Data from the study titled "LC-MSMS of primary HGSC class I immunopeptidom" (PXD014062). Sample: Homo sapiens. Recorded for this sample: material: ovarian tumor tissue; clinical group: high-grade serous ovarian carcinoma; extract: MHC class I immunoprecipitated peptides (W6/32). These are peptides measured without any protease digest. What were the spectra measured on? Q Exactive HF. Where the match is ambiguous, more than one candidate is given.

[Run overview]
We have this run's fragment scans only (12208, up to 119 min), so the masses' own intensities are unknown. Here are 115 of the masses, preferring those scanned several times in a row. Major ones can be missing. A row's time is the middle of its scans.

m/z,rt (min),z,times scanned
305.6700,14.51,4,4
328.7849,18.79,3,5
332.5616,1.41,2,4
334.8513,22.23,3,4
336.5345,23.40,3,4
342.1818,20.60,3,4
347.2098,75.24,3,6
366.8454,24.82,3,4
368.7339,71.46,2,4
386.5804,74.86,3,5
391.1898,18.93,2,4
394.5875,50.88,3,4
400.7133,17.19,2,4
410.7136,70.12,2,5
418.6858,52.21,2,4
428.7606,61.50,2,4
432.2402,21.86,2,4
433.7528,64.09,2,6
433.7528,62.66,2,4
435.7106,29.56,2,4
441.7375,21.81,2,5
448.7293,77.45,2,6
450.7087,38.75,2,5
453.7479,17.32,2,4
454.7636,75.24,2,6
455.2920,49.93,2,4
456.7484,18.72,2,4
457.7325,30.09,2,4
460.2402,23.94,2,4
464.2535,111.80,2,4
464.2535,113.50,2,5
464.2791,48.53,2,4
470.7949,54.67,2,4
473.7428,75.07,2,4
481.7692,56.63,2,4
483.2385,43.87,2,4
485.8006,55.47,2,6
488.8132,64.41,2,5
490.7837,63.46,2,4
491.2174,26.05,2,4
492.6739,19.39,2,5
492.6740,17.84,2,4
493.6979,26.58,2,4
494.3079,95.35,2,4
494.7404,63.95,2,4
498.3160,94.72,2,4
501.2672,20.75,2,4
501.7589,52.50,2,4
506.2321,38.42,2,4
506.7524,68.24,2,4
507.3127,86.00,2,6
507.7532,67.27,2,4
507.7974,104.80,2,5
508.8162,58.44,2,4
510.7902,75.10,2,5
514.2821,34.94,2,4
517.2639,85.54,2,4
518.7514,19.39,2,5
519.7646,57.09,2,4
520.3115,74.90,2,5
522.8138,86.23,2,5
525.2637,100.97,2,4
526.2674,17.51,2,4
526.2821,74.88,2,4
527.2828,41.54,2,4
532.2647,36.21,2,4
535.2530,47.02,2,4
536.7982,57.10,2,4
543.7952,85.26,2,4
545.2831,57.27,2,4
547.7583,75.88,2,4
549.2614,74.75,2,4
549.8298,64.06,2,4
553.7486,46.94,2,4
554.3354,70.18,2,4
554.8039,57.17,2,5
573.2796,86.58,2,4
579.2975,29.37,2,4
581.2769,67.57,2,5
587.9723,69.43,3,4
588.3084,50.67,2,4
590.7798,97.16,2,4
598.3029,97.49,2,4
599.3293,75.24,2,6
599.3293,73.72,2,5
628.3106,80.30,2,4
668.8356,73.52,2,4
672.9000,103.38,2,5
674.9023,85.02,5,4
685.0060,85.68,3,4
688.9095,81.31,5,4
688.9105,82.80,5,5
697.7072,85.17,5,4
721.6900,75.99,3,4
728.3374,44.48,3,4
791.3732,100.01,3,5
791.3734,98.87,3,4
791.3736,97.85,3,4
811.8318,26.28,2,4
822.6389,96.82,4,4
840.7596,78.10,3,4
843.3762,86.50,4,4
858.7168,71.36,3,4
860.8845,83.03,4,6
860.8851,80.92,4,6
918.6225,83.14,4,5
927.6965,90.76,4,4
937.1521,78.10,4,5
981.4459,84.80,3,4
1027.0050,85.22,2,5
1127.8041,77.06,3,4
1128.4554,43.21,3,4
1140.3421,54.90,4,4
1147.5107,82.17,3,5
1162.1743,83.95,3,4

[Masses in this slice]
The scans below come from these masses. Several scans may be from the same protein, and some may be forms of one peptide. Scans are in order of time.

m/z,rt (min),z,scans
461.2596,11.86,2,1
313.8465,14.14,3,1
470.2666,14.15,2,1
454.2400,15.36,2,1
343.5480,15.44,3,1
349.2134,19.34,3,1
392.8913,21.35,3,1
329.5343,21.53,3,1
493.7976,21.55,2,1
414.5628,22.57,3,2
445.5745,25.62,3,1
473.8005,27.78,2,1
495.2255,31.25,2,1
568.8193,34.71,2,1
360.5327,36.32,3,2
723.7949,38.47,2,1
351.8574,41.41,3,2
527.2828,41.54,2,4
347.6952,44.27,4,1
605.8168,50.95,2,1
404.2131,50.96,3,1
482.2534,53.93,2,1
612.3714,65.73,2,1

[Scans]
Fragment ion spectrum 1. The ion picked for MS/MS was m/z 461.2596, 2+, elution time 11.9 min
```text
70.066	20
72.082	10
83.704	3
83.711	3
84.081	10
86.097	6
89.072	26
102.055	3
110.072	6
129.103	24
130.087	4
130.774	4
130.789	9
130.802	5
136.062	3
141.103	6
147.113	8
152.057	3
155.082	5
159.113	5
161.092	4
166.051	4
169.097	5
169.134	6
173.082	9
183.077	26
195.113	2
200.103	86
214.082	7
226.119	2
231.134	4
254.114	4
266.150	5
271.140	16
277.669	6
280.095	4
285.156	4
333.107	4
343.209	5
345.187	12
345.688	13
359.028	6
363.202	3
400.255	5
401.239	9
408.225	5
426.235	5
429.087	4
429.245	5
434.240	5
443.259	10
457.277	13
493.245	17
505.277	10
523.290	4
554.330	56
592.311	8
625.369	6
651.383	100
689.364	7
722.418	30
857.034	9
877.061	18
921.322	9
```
Peaks accounted for: y1 = 147.113 | y5 = 457.277 | y6 = 554.330 | y6++ = 277.669 | y7 = 651.383 | y8 = 722.418 | b2 = 200.103 | b3 = 271.140 | y1-H2O = 129.103 | y1-NH3 = 130.087 | b2-NH3 = 183.077 | b3-NH3 = 254.114 | int. AP-CO = 141.103 | int. AP = 169.097 | int. PP = 195.113 | int. APP = 266.150 | int. APPP = 363.202 | int. PPAAA = 408.225 | int. PPPAA = 434.240 | int. PPPAAA = 505.277 | imm. P = 70.066 | imm. K-NH3 = 84.081
First choice: AQAPPPAAAK (confidence 0.99)
From: Heat shock protein beta-6 (HSPB6, O14558)

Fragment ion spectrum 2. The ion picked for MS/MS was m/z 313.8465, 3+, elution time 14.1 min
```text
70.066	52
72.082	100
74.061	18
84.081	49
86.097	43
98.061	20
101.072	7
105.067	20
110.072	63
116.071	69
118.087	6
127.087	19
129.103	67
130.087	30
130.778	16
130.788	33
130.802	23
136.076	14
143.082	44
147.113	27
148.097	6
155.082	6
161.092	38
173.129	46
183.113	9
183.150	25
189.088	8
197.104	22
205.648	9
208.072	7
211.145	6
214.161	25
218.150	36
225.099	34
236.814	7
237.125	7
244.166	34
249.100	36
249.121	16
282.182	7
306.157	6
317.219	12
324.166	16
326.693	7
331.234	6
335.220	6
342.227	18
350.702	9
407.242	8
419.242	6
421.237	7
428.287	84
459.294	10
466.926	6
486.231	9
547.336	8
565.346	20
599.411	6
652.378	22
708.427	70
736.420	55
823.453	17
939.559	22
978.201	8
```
Peaks accounted for: y1 = 147.113 | y1++ = 74.061 | y2 = 218.150 | y3 = 331.234 | y4 = 428.287 | y5 = 565.346 | y6 = 652.378 | y6++ = 326.693 | b2 = 189.088 | y1-H2O = 129.103 | y1-NH3 = 130.087 | a2 = 161.092 | int. PIA = 282.182 | int. VSH-H2O = 306.157 | int. VSH = 324.166 | int. HPIA = 419.242 | imm. P = 70.066 | imm. V = 72.082 | imm. K-NH3 = 84.081 | imm. L/I = 86.097 | imm. H = 110.072
First choice: STVSHPIAK (confidence 0.99)
From: Versican core protein (VCAN, P13611)

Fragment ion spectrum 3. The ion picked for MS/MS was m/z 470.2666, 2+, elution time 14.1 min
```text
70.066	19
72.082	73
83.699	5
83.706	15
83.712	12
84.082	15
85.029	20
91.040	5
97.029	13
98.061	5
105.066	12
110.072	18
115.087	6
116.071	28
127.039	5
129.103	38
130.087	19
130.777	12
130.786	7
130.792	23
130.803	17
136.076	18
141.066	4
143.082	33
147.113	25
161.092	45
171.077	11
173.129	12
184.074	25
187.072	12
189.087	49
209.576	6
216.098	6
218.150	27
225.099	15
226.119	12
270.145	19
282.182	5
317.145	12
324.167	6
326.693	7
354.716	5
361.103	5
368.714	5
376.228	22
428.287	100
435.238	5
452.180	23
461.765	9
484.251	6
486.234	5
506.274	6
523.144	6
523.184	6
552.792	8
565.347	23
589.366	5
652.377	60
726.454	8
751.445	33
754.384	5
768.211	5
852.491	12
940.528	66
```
The same neutral mass as scan 2, in a different charge state and at about the same time. Shared peaks include that scan's b2, y1, y2, y4, y5, y6 and y6++.
Peaks accounted for: y1 = 147.113 | y2 = 218.150 | y4 = 428.287 | y5 = 565.347 | y6 = 652.377 | y6++ = 326.693 | y7 = 751.445 | y7++ = 376.228 | y8 = 852.491 | b2 = 189.087 | y1-H2O = 129.103 | y1-NH3 = 130.087 | b2-H2O = 171.077 | b3-H2O = 270.145 | a2 = 161.092 | int. SH = 225.099 | int. PIA = 282.182 | int. VSH = 324.167 | int. SHPI = 435.238 | imm. P = 70.066 | imm. V = 72.082 | imm. K-NH3 = 84.082 | imm. H = 110.072
First choice: STVSHPIAK (confidence 0.99)
From: Versican core protein (VCAN, P13611)

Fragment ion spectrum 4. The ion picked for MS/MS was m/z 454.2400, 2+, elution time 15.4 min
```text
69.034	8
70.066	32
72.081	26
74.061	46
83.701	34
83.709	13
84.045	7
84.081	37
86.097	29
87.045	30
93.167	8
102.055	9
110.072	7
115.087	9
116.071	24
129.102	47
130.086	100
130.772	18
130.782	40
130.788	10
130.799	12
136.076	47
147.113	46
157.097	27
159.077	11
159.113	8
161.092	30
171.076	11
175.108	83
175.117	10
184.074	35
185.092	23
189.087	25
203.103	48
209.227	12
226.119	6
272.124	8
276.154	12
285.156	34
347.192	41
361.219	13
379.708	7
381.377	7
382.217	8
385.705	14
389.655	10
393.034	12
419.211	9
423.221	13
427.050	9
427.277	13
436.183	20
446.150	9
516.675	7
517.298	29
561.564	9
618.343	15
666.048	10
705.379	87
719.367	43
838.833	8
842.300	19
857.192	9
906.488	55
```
Peaks accounted for: y1 = 147.113 | y2 = 276.154 | y3 = 347.192 | y5 = 517.298 | y6 = 618.343 | y7 = 705.379 | b2 = 203.103 | y1-H2O = 129.102 | y1-NH3 = 130.086 | b2-H2O = 185.092 | b3-H2O = 272.124 | a1 = 74.061 | a2 = 175.108 | imm. E-H2O = 84.045 | imm. K-NH3 = 84.081 | imm. L/I = 86.097 | imm. E = 102.055
First choice: TTSTGIAEK (confidence 0.99)
From: Versican core protein (VCAN, P13611)

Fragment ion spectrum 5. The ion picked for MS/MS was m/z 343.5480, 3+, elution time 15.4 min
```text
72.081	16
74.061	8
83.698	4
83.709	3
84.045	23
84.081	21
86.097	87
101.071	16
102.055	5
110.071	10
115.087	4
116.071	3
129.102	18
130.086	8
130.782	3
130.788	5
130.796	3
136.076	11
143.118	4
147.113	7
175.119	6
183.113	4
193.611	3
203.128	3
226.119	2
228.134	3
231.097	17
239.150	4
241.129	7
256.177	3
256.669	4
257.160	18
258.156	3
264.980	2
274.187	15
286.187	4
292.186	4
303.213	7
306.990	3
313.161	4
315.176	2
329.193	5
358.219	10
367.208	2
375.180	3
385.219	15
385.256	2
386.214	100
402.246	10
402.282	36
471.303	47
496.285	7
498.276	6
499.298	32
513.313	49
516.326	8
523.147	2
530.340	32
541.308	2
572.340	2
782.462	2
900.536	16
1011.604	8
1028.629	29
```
Peaks accounted for: y1 = 147.113 | y1++ = 74.061 | y2 = 303.213 | y3 = 402.282 | y4 = 530.340 | b2 = 258.156 | b3 = 329.193 | b4 = 386.214 | b4++ = 193.611 | b5 = 499.298 | y1-H2O = 129.102 | y1-NH3 = 130.086 | y2-NH3 = 286.187 | y3-NH3 = 385.256 | y4-NH3 = 513.313 | y4-NH3++ = 257.160 | b2-NH3 = 241.129 | a4 = 358.219 | a5 = 471.303 | p = 1028.629 | int. QV = 228.134 | int. VR = 256.177 | imm. V = 72.081 | imm. Q-NH3 = 84.045 | imm. K-NH3 = 84.081 | imm. L/I = 86.097 | imm. Q = 101.071
First choice: TRAGLQVRK (confidence 0.99)
From: Rho-related GTP-binding protein RhoC (RHOC, P08134)

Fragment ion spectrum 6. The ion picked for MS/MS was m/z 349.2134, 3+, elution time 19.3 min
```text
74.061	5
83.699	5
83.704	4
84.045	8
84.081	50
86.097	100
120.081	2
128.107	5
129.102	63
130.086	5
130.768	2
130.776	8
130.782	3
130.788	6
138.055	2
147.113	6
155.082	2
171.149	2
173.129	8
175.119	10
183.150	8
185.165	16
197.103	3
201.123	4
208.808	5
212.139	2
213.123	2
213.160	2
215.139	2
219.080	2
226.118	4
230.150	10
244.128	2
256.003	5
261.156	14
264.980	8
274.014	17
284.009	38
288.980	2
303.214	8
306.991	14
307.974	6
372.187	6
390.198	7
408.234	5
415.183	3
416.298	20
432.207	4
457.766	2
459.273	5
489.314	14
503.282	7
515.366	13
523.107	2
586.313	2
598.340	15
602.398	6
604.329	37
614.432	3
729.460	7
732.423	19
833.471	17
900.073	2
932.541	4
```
Peaks accounted for: y1 = 147.113 | y1++ = 74.061 | y2 = 261.156 | y3 = 390.198 | y4 = 503.282 | y5 = 604.329 | y6 = 732.423 | y7 = 833.471 | y8 = 932.541 | b2 = 213.160 | y1-H2O = 129.102 | y1-NH3 = 130.086 | y2-NH3 = 244.128 | y3-H2O = 372.187 | y7-H2O++ = 408.234 | y8-H2O++ = 457.766 | a2 = 185.165 | imm. E-H2O = 84.045 | imm. K-NH3 = 84.081 | imm. L/I = 86.097
First choice: IVTKTIENK (confidence 0.99)
From: U5 small nuclear ribonucleoprotein 200 kDa helicase (SNRNP200, O75643)

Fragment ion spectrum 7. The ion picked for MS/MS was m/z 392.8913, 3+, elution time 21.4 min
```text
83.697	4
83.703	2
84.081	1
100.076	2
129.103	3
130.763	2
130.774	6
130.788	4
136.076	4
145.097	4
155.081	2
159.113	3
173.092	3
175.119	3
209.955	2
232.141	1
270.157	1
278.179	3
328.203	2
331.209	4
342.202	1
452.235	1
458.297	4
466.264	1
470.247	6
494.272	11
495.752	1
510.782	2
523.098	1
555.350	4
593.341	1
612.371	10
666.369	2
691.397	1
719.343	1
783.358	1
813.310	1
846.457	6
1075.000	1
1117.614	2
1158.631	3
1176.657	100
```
Peaks accounted for: y1 = 175.119 | y2 = 232.141 | y3 = 331.209 | y4 = 494.272 | y5 = 593.341 | y9++ = 510.782 | b6++ = 342.202 | b7 = 846.457 | b4-NH3 = 470.247 | b6-NH3 = 666.369 | p = 1176.657 | imm. Y = 136.076
First choice: RRSSPVYVGR (confidence 0.99)
From: Protein-glutamine gamma-glutamyltransferase 2 (TGM2, P21980)

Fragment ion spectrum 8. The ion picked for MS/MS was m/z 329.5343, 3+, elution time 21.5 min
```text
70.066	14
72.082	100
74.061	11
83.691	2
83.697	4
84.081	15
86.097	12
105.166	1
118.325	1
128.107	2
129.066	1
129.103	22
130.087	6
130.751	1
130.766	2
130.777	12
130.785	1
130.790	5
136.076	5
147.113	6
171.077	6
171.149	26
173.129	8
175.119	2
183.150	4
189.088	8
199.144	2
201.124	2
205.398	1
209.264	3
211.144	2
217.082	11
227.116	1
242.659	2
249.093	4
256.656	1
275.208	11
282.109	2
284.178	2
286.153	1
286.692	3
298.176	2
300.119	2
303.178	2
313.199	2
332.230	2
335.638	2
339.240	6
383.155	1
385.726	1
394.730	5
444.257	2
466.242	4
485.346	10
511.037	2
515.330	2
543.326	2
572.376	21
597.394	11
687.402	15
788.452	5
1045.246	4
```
Peaks accounted for: y1 = 147.113 | y1++ = 74.061 | y2 = 275.208 | y4 = 485.346 | y5 = 572.376 | y5++ = 286.692 | y6 = 687.402 | y7 = 788.452 | y7++ = 394.730 | b2 = 199.144 | y1-H2O = 129.103 | y1-NH3 = 130.087 | y7-H2O++ = 385.726 | a2 = 171.149 | int. VT-CO = 173.129 | int. PI-CO = 183.150 | int. TD-CO = 189.088 | int. VT = 201.124 | int. PI = 211.144 | int. TD = 217.082 | int. DSP-H2O = 282.109 | int. SPI = 298.176 | int. DSP = 300.119 | int. PIK = 339.240 | imm. P = 70.066 | imm. V = 72.082 | imm. K-NH3 = 84.081 | imm. L/I = 86.097
First choice: VVTDSPIKK (confidence 0.99)
From: Versican core protein (VCAN, P13611)

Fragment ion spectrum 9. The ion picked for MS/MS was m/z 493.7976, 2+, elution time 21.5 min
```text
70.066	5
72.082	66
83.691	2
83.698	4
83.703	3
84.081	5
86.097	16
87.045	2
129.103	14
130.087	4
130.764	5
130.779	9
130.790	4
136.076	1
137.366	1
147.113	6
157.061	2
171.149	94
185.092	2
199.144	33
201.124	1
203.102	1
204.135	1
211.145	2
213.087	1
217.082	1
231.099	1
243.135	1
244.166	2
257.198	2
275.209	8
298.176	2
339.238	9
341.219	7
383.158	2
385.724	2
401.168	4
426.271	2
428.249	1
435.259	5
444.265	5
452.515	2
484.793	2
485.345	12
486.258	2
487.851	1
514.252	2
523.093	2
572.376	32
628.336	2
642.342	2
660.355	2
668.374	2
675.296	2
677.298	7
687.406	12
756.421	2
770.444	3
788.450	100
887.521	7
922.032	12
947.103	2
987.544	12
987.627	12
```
The same neutral mass as scan 8, in a different charge state and at about the same time. The peaks in common include scan 8's b2, y1, y2, y4, y5, y6 and y7.
Peaks accounted for: y1 = 147.113 | y2 = 275.209 | y4 = 485.345 | y5 = 572.376 | y6 = 687.406 | y7 = 788.450 | y8 = 887.521 | y8++ = 444.265 | b2 = 199.144 | y1-H2O = 129.103 | y1-NH3 = 130.087 | y2-H2O = 257.198 | y7-H2O = 770.444 | y7-H2O++ = 385.724 | y8-H2O++ = 435.259 | a2 = 171.149 | p-H2O++ = 484.793 | int. SP = 185.092 | int. VT = 201.124 | int. PI = 211.145 | int. TD = 217.082 | int. SPI = 298.176 | int. PIK = 339.238 | int. TDSP = 401.168 | int. SPIK = 426.271 | imm. P = 70.066 | imm. V = 72.082 | imm. K-NH3 = 84.081 | imm. L/I = 86.097
First choice: VVTDSPIKK (confidence 0.99)
From: Versican core protein (VCAN, P13611)

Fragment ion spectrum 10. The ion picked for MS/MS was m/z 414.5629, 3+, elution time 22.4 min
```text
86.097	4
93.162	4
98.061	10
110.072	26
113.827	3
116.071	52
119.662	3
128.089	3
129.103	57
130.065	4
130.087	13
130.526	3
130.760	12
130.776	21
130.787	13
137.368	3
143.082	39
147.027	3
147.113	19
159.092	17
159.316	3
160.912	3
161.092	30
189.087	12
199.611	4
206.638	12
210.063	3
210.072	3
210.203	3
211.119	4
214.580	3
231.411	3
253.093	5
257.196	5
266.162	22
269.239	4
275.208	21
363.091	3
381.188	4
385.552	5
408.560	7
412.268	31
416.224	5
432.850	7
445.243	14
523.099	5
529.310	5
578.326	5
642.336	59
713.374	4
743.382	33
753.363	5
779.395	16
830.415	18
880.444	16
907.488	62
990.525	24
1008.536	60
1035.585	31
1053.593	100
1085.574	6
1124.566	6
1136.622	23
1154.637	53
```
Peaks accounted for: -
First choice: none found

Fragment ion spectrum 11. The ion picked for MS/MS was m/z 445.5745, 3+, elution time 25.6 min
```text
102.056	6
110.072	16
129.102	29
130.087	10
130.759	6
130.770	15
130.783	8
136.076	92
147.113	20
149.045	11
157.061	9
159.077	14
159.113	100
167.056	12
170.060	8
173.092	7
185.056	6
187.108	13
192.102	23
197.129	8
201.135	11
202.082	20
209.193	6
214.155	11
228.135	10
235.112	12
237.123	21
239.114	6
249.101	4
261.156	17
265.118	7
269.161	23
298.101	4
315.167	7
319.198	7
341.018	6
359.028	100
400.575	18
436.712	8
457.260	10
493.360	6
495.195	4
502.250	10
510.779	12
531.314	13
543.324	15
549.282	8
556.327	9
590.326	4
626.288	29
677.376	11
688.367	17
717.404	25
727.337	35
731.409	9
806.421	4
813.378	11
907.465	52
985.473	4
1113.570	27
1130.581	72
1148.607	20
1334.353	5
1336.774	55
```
Peaks accounted for: y1 = 147.113 | y4 = 549.282 | y5 = 677.376 | y6 = 806.421 | y7 = 907.465 | y8++ = 510.779 | y9 = 1148.607 | b2 = 187.108 | b3 = 315.167 | y1-H2O = 129.102 | y1-NH3 = 130.087 | a2 = 159.113 | imm. E = 102.056
First choice: SVQLTEKRMDK (confidence 0.99)
From: Complement C3 (C3, P01024)

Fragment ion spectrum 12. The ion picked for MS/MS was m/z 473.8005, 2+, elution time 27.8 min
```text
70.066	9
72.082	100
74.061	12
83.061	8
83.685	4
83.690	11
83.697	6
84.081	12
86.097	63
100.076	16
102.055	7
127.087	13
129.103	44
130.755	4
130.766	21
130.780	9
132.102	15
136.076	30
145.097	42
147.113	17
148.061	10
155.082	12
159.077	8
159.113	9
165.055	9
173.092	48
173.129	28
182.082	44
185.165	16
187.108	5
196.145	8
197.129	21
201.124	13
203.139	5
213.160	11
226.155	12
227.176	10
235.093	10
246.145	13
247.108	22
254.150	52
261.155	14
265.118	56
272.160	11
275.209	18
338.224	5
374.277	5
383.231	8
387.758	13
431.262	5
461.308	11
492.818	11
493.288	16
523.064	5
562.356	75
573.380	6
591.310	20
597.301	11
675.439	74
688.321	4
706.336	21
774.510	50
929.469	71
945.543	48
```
Peaks accounted for: y1 = 147.113 | y2 = 275.209 | y3 = 374.277 | y4 = 461.308 | y5 = 562.356 | y6 = 675.439 | y6++ = 338.224 | y7 = 774.510 | y7++ = 387.758 | b2 = 173.092 | b3 = 272.160 | y1-H2O = 129.103 | b2-H2O = 155.082 | b3-H2O = 254.150 | a2 = 145.097 | int. SV-CO = 159.113 | int. TV-CO = 173.129 | int. VL-CO = 185.165 | int. SV = 187.108 | int. TV = 201.124 | int. VL = 213.160 | imm. V = 72.082 | imm. T = 74.061 | imm. K-NH3 = 84.081 | imm. L/I = 86.097
First choice: ATVLTSVKK (confidence 0.99)
From: FACT complex subunit SPT16 (SUPT16H, Q9Y5B9)

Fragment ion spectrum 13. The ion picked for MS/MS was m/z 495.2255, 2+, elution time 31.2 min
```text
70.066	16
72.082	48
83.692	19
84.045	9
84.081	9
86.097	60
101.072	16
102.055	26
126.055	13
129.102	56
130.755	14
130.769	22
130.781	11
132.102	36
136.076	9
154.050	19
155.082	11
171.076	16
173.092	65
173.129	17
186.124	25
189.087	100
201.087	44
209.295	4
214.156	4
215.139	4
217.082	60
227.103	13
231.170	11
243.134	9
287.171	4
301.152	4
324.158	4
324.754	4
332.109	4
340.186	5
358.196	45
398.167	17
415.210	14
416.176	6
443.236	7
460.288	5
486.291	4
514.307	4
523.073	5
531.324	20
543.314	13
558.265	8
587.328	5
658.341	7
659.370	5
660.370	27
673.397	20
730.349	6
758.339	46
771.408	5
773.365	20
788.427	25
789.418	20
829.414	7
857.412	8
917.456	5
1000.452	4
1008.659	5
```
Peaks accounted for: y1 = 132.102 | y3 = 358.196 | y4 = 486.291 | y5 = 543.314 | y6 = 658.341 | y7 = 773.365 | b2 = 217.082 | b3 = 332.109 | y2-H2O = 243.134 | y3-H2O = 340.186 | a2 = 189.087 | int. DGK = 301.152 | int. DDGK = 416.176 | imm. P = 70.066 | imm. E-H2O = 84.045 | imm. K-NH3 = 84.081 | imm. L/I = 86.097 | imm. E = 102.055
First choice: SEDDGKPEL (confidence 0.99)
From: Versican core protein (VCAN, P13611)

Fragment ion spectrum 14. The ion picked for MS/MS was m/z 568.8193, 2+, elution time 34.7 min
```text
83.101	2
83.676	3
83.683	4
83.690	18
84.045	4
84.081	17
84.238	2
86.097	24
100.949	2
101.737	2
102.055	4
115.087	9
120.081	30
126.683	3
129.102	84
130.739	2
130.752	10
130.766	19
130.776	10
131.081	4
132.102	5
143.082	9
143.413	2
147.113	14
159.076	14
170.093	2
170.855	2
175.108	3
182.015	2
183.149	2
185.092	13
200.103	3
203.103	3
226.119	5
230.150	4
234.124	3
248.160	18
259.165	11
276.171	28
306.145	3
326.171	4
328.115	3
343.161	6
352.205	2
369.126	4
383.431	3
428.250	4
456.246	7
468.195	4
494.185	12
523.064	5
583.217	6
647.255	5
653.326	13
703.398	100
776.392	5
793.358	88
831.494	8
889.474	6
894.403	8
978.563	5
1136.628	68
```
Peaks accounted for: y1 = 147.113 | y2 = 248.160 | y7 = 703.398 | y7++ = 352.205 | y8 = 831.494 | y9 = 978.563 | b2 = 159.076 | b3 = 306.145 | b8 = 776.392 | b9 = 889.474 | y1-H2O = 129.102 | y2-H2O = 230.150 | a2 = 131.081 | p = 1136.628 | int. PSSA = 343.161 | int. PSSAI = 456.246 | imm. K-NH3 = 84.081 | imm. L/I = 86.097 | imm. F = 120.081
First choice: SAFKPSSAITK (confidence 0.99)
From: Versican core protein (VCAN, P13611)

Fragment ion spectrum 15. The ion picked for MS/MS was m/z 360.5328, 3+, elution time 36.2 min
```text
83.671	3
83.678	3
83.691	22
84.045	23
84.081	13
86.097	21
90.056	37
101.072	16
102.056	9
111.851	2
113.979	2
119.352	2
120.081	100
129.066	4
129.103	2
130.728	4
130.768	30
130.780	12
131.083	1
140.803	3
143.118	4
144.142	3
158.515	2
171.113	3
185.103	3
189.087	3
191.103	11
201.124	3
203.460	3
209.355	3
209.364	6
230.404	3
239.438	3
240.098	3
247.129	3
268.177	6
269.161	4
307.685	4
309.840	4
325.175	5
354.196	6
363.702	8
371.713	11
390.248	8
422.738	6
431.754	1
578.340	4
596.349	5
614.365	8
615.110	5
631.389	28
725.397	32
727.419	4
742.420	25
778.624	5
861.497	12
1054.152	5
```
Peaks accounted for: y1 = 90.056 | y2 = 191.103 | b5 = 614.365 | b5++ = 307.685 | b6 = 742.420 | b6++ = 371.713 | b2-NH3 = 268.177 | b5-H2O = 596.349 | b6-NH3 = 725.397 | int. IS = 201.124 | imm. E-H2O = 84.045 | imm. K-NH3 = 84.081 | imm. L/I = 86.097 | imm. Q = 101.072 | imm. E = 102.056 | imm. F = 120.081
First choice: KRISEQFTA (confidence 0.98)
From: Tubulin beta-4B chain (TUBB4B, P68371) (or a close relative)

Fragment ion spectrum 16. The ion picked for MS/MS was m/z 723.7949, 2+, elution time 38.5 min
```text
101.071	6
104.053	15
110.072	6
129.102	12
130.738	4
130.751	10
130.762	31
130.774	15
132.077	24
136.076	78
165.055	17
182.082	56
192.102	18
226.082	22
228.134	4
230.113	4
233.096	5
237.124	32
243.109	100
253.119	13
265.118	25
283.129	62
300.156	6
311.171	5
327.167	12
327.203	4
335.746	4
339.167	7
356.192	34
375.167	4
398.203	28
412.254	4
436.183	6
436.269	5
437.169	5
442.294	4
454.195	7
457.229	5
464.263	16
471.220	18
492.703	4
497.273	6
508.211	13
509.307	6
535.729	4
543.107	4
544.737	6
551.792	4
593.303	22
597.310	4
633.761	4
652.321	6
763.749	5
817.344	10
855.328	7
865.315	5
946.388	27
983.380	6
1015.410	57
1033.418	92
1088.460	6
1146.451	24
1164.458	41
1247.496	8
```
Peaks accounted for: y1 = 182.082 | y2 = 283.129 | y8 = 983.380 | b2 = 265.118 | b7 = 817.344 | b8 = 946.388 | b9 = 1033.418 | b10 = 1164.458 | y11-NH3++ = 633.761 | b3-H2O = 375.167 | b9-H2O = 1015.410 | b9-H2O++ = 508.211 | b10-H2O = 1146.451 | b11-H2O = 1247.496 | a2 = 237.124 | int. TQ = 230.113 | int. MT = 233.096 | imm. Q = 101.071 | imm. M = 104.053 | imm. H = 110.072 | imm. Y = 136.076
First choice: YTQATHDESMTY (confidence 0.99)
From: Versican core protein (VCAN, P13611)

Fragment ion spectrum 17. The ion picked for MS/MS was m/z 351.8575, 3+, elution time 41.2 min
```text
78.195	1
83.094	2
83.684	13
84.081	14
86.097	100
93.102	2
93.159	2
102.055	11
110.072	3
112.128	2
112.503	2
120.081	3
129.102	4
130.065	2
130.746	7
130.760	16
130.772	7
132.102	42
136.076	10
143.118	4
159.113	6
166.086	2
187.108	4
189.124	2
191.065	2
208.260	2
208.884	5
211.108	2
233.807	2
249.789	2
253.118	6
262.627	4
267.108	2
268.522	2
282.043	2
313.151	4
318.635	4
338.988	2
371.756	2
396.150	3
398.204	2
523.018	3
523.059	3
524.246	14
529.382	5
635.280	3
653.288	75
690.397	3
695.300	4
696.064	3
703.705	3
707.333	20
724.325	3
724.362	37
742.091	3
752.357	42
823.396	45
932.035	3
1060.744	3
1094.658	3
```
Peaks accounted for: y1 = 132.102 | b4 = 524.246 | b4++ = 262.627 | b5 = 653.288 | b6 = 752.357 | b7 = 823.396 | b5-H2O = 635.280 | b5-NH3++ = 318.635 | a6 = 724.362 | int. EH = 267.108 | int. EEH = 396.150 | imm. K-NH3 = 84.081 | imm. L/I = 86.097 | imm. E = 102.055 | imm. H = 110.072
First choice: KEEHEVAVL (confidence 0.99)
From: Interferon-induced transmembrane protein 3 (IFITM3, Q01628) (or a close relative)

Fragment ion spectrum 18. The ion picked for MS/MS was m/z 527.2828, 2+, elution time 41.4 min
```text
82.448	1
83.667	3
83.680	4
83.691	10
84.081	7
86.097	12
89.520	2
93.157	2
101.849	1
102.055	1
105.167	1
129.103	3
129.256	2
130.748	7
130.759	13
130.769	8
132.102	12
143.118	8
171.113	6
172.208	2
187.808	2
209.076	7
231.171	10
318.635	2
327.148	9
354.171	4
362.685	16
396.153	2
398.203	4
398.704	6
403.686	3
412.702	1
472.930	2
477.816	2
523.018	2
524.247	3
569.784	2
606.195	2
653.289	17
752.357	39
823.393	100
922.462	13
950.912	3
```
The same neutral mass as scan 17, at another charge and at about the same time. Shared peaks include that scan's b4, b5, b6, b7 and y1.
Peaks accounted for: y1 = 132.102 | y2 = 231.171 | b4 = 524.247 | b5 = 653.289 | b5++ = 327.148 | b6 = 752.357 | b7 = 823.393 | b8 = 922.462 | b5-NH3++ = 318.635 | b7-NH3++ = 403.686 | int. VA-CO = 143.118 | int. VA = 171.113 | int. EEH = 396.153 | imm. K-NH3 = 84.081 | imm. L/I = 86.097 | imm. E = 102.055
First choice: KEEHEVAVL (confidence 0.99)
From: Interferon-induced transmembrane protein 3 (IFITM3, Q01628) (or a close relative)

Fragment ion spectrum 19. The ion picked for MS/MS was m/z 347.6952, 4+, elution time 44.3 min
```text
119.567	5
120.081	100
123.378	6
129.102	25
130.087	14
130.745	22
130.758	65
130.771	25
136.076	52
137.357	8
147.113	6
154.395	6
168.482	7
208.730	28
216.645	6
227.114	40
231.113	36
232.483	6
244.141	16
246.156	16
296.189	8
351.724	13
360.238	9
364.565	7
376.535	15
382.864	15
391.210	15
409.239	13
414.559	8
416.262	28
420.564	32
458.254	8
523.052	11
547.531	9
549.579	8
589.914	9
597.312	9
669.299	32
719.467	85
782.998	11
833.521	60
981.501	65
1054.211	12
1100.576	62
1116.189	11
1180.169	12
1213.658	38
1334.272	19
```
Peaks accounted for: y1 = 147.113 | y5 = 719.467 | y5++ = 360.238 | b2 = 244.141 | b3 = 391.210 | b5 = 669.299 | b7 = 981.501 | b9+++ = 414.559 | y1-H2O = 129.102 | y1-NH3 = 130.087 | y5-NH3++ = 351.724 | y6-NH3++ = 409.239 | b2-NH3 = 227.114 | imm. F = 120.081 | imm. Y = 136.076
First choice: SRFYDRRFLK (confidence 0.99)
From: NADH dehydrogenase [ubiquinone] 1 beta subcomplex subunit 5, mitochondrial (NDUFB5, O43674)

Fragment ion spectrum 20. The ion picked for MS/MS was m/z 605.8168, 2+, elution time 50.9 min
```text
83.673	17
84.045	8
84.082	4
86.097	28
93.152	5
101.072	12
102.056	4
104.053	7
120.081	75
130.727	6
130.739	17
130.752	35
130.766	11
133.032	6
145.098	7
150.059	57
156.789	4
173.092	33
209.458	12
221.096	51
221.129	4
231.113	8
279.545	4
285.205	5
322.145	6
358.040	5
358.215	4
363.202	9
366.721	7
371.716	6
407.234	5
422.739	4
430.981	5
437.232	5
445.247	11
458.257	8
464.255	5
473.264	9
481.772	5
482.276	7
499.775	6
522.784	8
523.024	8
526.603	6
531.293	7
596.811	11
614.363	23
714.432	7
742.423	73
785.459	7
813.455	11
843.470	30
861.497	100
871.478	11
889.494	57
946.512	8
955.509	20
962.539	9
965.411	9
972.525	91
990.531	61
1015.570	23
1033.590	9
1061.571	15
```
Against scan 15, the neutral mass is about 131.04 Da heavier. Shared peaks include that scan's b5, b6 and b6++. Shifted by that mass: that scan's y1 to 221.096 (y2 here), y2 to 322.145 (y3 here).
Peaks accounted for: y1 = 150.059 | y2 = 221.096 | y3 = 322.145 | b2 = 285.205 | b5 = 614.363 | b6 = 742.423 | b6++ = 371.716 | b7 = 889.494 | b7++ = 445.247 | b8 = 990.531 | b9 = 1061.571 | b9++ = 531.293 | b6-NH3++ = 363.202 | b7-H2O = 871.478 | b8-H2O = 972.525 | b9-NH3++ = 522.784 | a6 = 714.432 | a7 = 861.497 | a8 = 962.539 | p-H2O++ = 596.811 | int. TA-CO = 145.098 | int. TA = 173.092 | imm. E-H2O = 84.045 | imm. K-NH3 = 84.082 | imm. L/I = 86.097 | imm. Q = 101.072 | imm. E = 102.056 | imm. M = 104.053 | imm. F = 120.081
First choice: KRISEQFTAM (confidence 0.99)
From: Tubulin beta-4B chain (TUBB4B, P68371) (or a close relative)

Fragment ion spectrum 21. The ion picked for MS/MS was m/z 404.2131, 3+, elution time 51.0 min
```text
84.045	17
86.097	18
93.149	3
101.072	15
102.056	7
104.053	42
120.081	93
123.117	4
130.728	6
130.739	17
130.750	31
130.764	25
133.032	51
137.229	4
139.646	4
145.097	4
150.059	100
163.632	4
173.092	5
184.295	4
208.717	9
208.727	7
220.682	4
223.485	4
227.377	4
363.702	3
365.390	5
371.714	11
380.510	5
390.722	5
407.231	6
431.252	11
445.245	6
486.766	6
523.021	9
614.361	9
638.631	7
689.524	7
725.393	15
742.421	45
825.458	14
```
The same neutral mass as scan 20, in a different charge state and at about the same time. The peaks in common include scan 20's b5, b6, b6++, b7++ and y1.
Peaks accounted for: y1 = 150.059 | b5 = 614.361 | b6 = 742.421 | b6++ = 371.714 | b7++ = 445.245 | b6-NH3 = 725.393 | b8-H2O++ = 486.766 | int. TA-CO = 145.097 | int. TA = 173.092 | imm. E-H2O = 84.045 | imm. L/I = 86.097 | imm. Q = 101.072 | imm. E = 102.056 | imm. M = 104.053 | imm. F = 120.081
First choice: KRISEQFTAM (confidence 0.90)
From: Tubulin beta-4B chain (TUBB4B, P68371) (or a close relative)

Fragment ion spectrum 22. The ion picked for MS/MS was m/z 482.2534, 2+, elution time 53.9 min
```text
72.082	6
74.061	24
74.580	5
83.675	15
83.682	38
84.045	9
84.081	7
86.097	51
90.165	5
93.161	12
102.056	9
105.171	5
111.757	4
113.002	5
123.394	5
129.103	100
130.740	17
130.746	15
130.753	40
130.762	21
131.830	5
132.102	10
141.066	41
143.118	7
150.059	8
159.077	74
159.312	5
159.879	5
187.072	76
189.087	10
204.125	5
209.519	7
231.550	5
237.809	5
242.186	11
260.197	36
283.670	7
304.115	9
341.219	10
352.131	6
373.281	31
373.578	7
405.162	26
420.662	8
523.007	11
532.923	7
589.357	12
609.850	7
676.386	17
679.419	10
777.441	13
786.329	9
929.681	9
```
Peaks accounted for: y1 = 132.102 | y2 = 260.197 | y3 = 373.281 | y5 = 589.357 | y6 = 676.386 | y7 = 777.441 | b2 = 187.072 | y2-H2O = 242.186 | a2 = 159.077 | int. STD = 304.115 | int. TSTD = 405.162 | imm. T = 74.061 | imm. E-H2O = 84.045 | imm. K-NH3 = 84.081 | imm. L/I = 86.097 | imm. E = 102.056
First choice: GETSTDLKL (confidence 0.99)
From: U5 small nuclear ribonucleoprotein 200 kDa helicase (SNRNP200, O75643)

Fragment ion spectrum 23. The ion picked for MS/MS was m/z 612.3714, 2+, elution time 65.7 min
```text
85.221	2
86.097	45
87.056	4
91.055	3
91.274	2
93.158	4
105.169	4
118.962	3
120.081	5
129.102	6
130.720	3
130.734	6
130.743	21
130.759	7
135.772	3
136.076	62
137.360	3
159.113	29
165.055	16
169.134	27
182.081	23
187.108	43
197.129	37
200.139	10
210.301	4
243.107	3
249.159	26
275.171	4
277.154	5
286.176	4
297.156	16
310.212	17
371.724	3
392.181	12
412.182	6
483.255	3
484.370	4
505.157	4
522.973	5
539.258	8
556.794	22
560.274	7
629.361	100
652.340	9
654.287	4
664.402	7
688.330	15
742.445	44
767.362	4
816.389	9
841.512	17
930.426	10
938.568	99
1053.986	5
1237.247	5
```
Peaks accounted for: y2 = 275.171 | y6 = 629.361 | y7 = 742.445 | y7++ = 371.724 | y8 = 841.512 | y9 = 938.568 | b2 = 187.108 | b3 = 286.176 | y1-H2O = 129.102 | a2 = 159.113 | int. VP-CO = 169.134 | int. VP = 197.129 | int. PVL = 310.212 | int. PSAVQ = 483.255 | imm. L/I = 86.097
First choice: SVVPVLPSAVQK (confidence 0.99)
From: Versican core protein (VCAN, P13611)

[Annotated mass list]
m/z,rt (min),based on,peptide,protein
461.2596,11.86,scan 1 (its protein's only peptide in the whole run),AQAPPPAAAK,HSPB6 (rests on one peptide)
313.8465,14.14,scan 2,STVSHPIAK,VCAN
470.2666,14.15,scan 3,STVSHPIAK,VCAN
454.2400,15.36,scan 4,TTSTGIAEK,VCAN
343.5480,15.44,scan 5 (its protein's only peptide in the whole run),TRAGLQVRK,RHOC (rests on one peptide)
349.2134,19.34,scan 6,IVTKTIENK,SNRNP200
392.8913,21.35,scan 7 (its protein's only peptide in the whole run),RRSSPVYVGR,TGM2 (rests on one peptide)
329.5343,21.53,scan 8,VVTDSPIKK,VCAN
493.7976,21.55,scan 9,VVTDSPIKK,VCAN
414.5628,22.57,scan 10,unknown,-
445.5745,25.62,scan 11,SVQLTEKRMDK,C3
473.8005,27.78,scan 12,ATVLTSVKK,SUPT16H
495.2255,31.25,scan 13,SEDDGKPEL,VCAN
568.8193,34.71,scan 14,SAFKPSSAITK,VCAN
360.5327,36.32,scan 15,KRISEQFTA,TUBB4B (or a close relative)
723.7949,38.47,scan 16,YTQATHDESMTY,VCAN
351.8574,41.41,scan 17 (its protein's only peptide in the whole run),KEEHEVAVL,IFITM3 (or a close relative) (rests on one peptide)
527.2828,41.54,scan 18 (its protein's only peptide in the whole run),KEEHEVAVL,IFITM3 (or a close relative) (rests on one peptide)
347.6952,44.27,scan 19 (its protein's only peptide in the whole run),SRFYDRRFLK,NDUFB5 (rests on one peptide)
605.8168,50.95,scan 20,KRISEQFTAM,TUBB4B (or a close relative)
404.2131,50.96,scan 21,KRISEQFTAM,TUBB4B (or a close relative)
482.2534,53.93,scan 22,GETSTDLKL,SNRNP200
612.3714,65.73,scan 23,SVVPVLPSAVQK,VCAN

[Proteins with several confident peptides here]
- Scans 2, 3, 4, 8, 9, 13, 14, 16 and 23: 7 peptides of Versican core protein (VCAN, P13611). These scans cover residues 886-894, 1221-1231, 1942-1950, 2021-2032, 2221-2229, 2646-2657 and 2901-2909 of its 3396 residues.
- Scans 6 and 22: 2 peptides of U5 small nuclear ribonucleoprotein 200 kDa helicase (SNRNP200, O75643). These scans cover residues 1410-1418 and 1740-1748 of its 2136 residues.
- Scans 15, 20 and 21: 2 peptides of Tubulin beta-4B chain (TUBB4B, P68371). These scans cover residues 379-388 of its 445 residues. Each could also come from a close relative.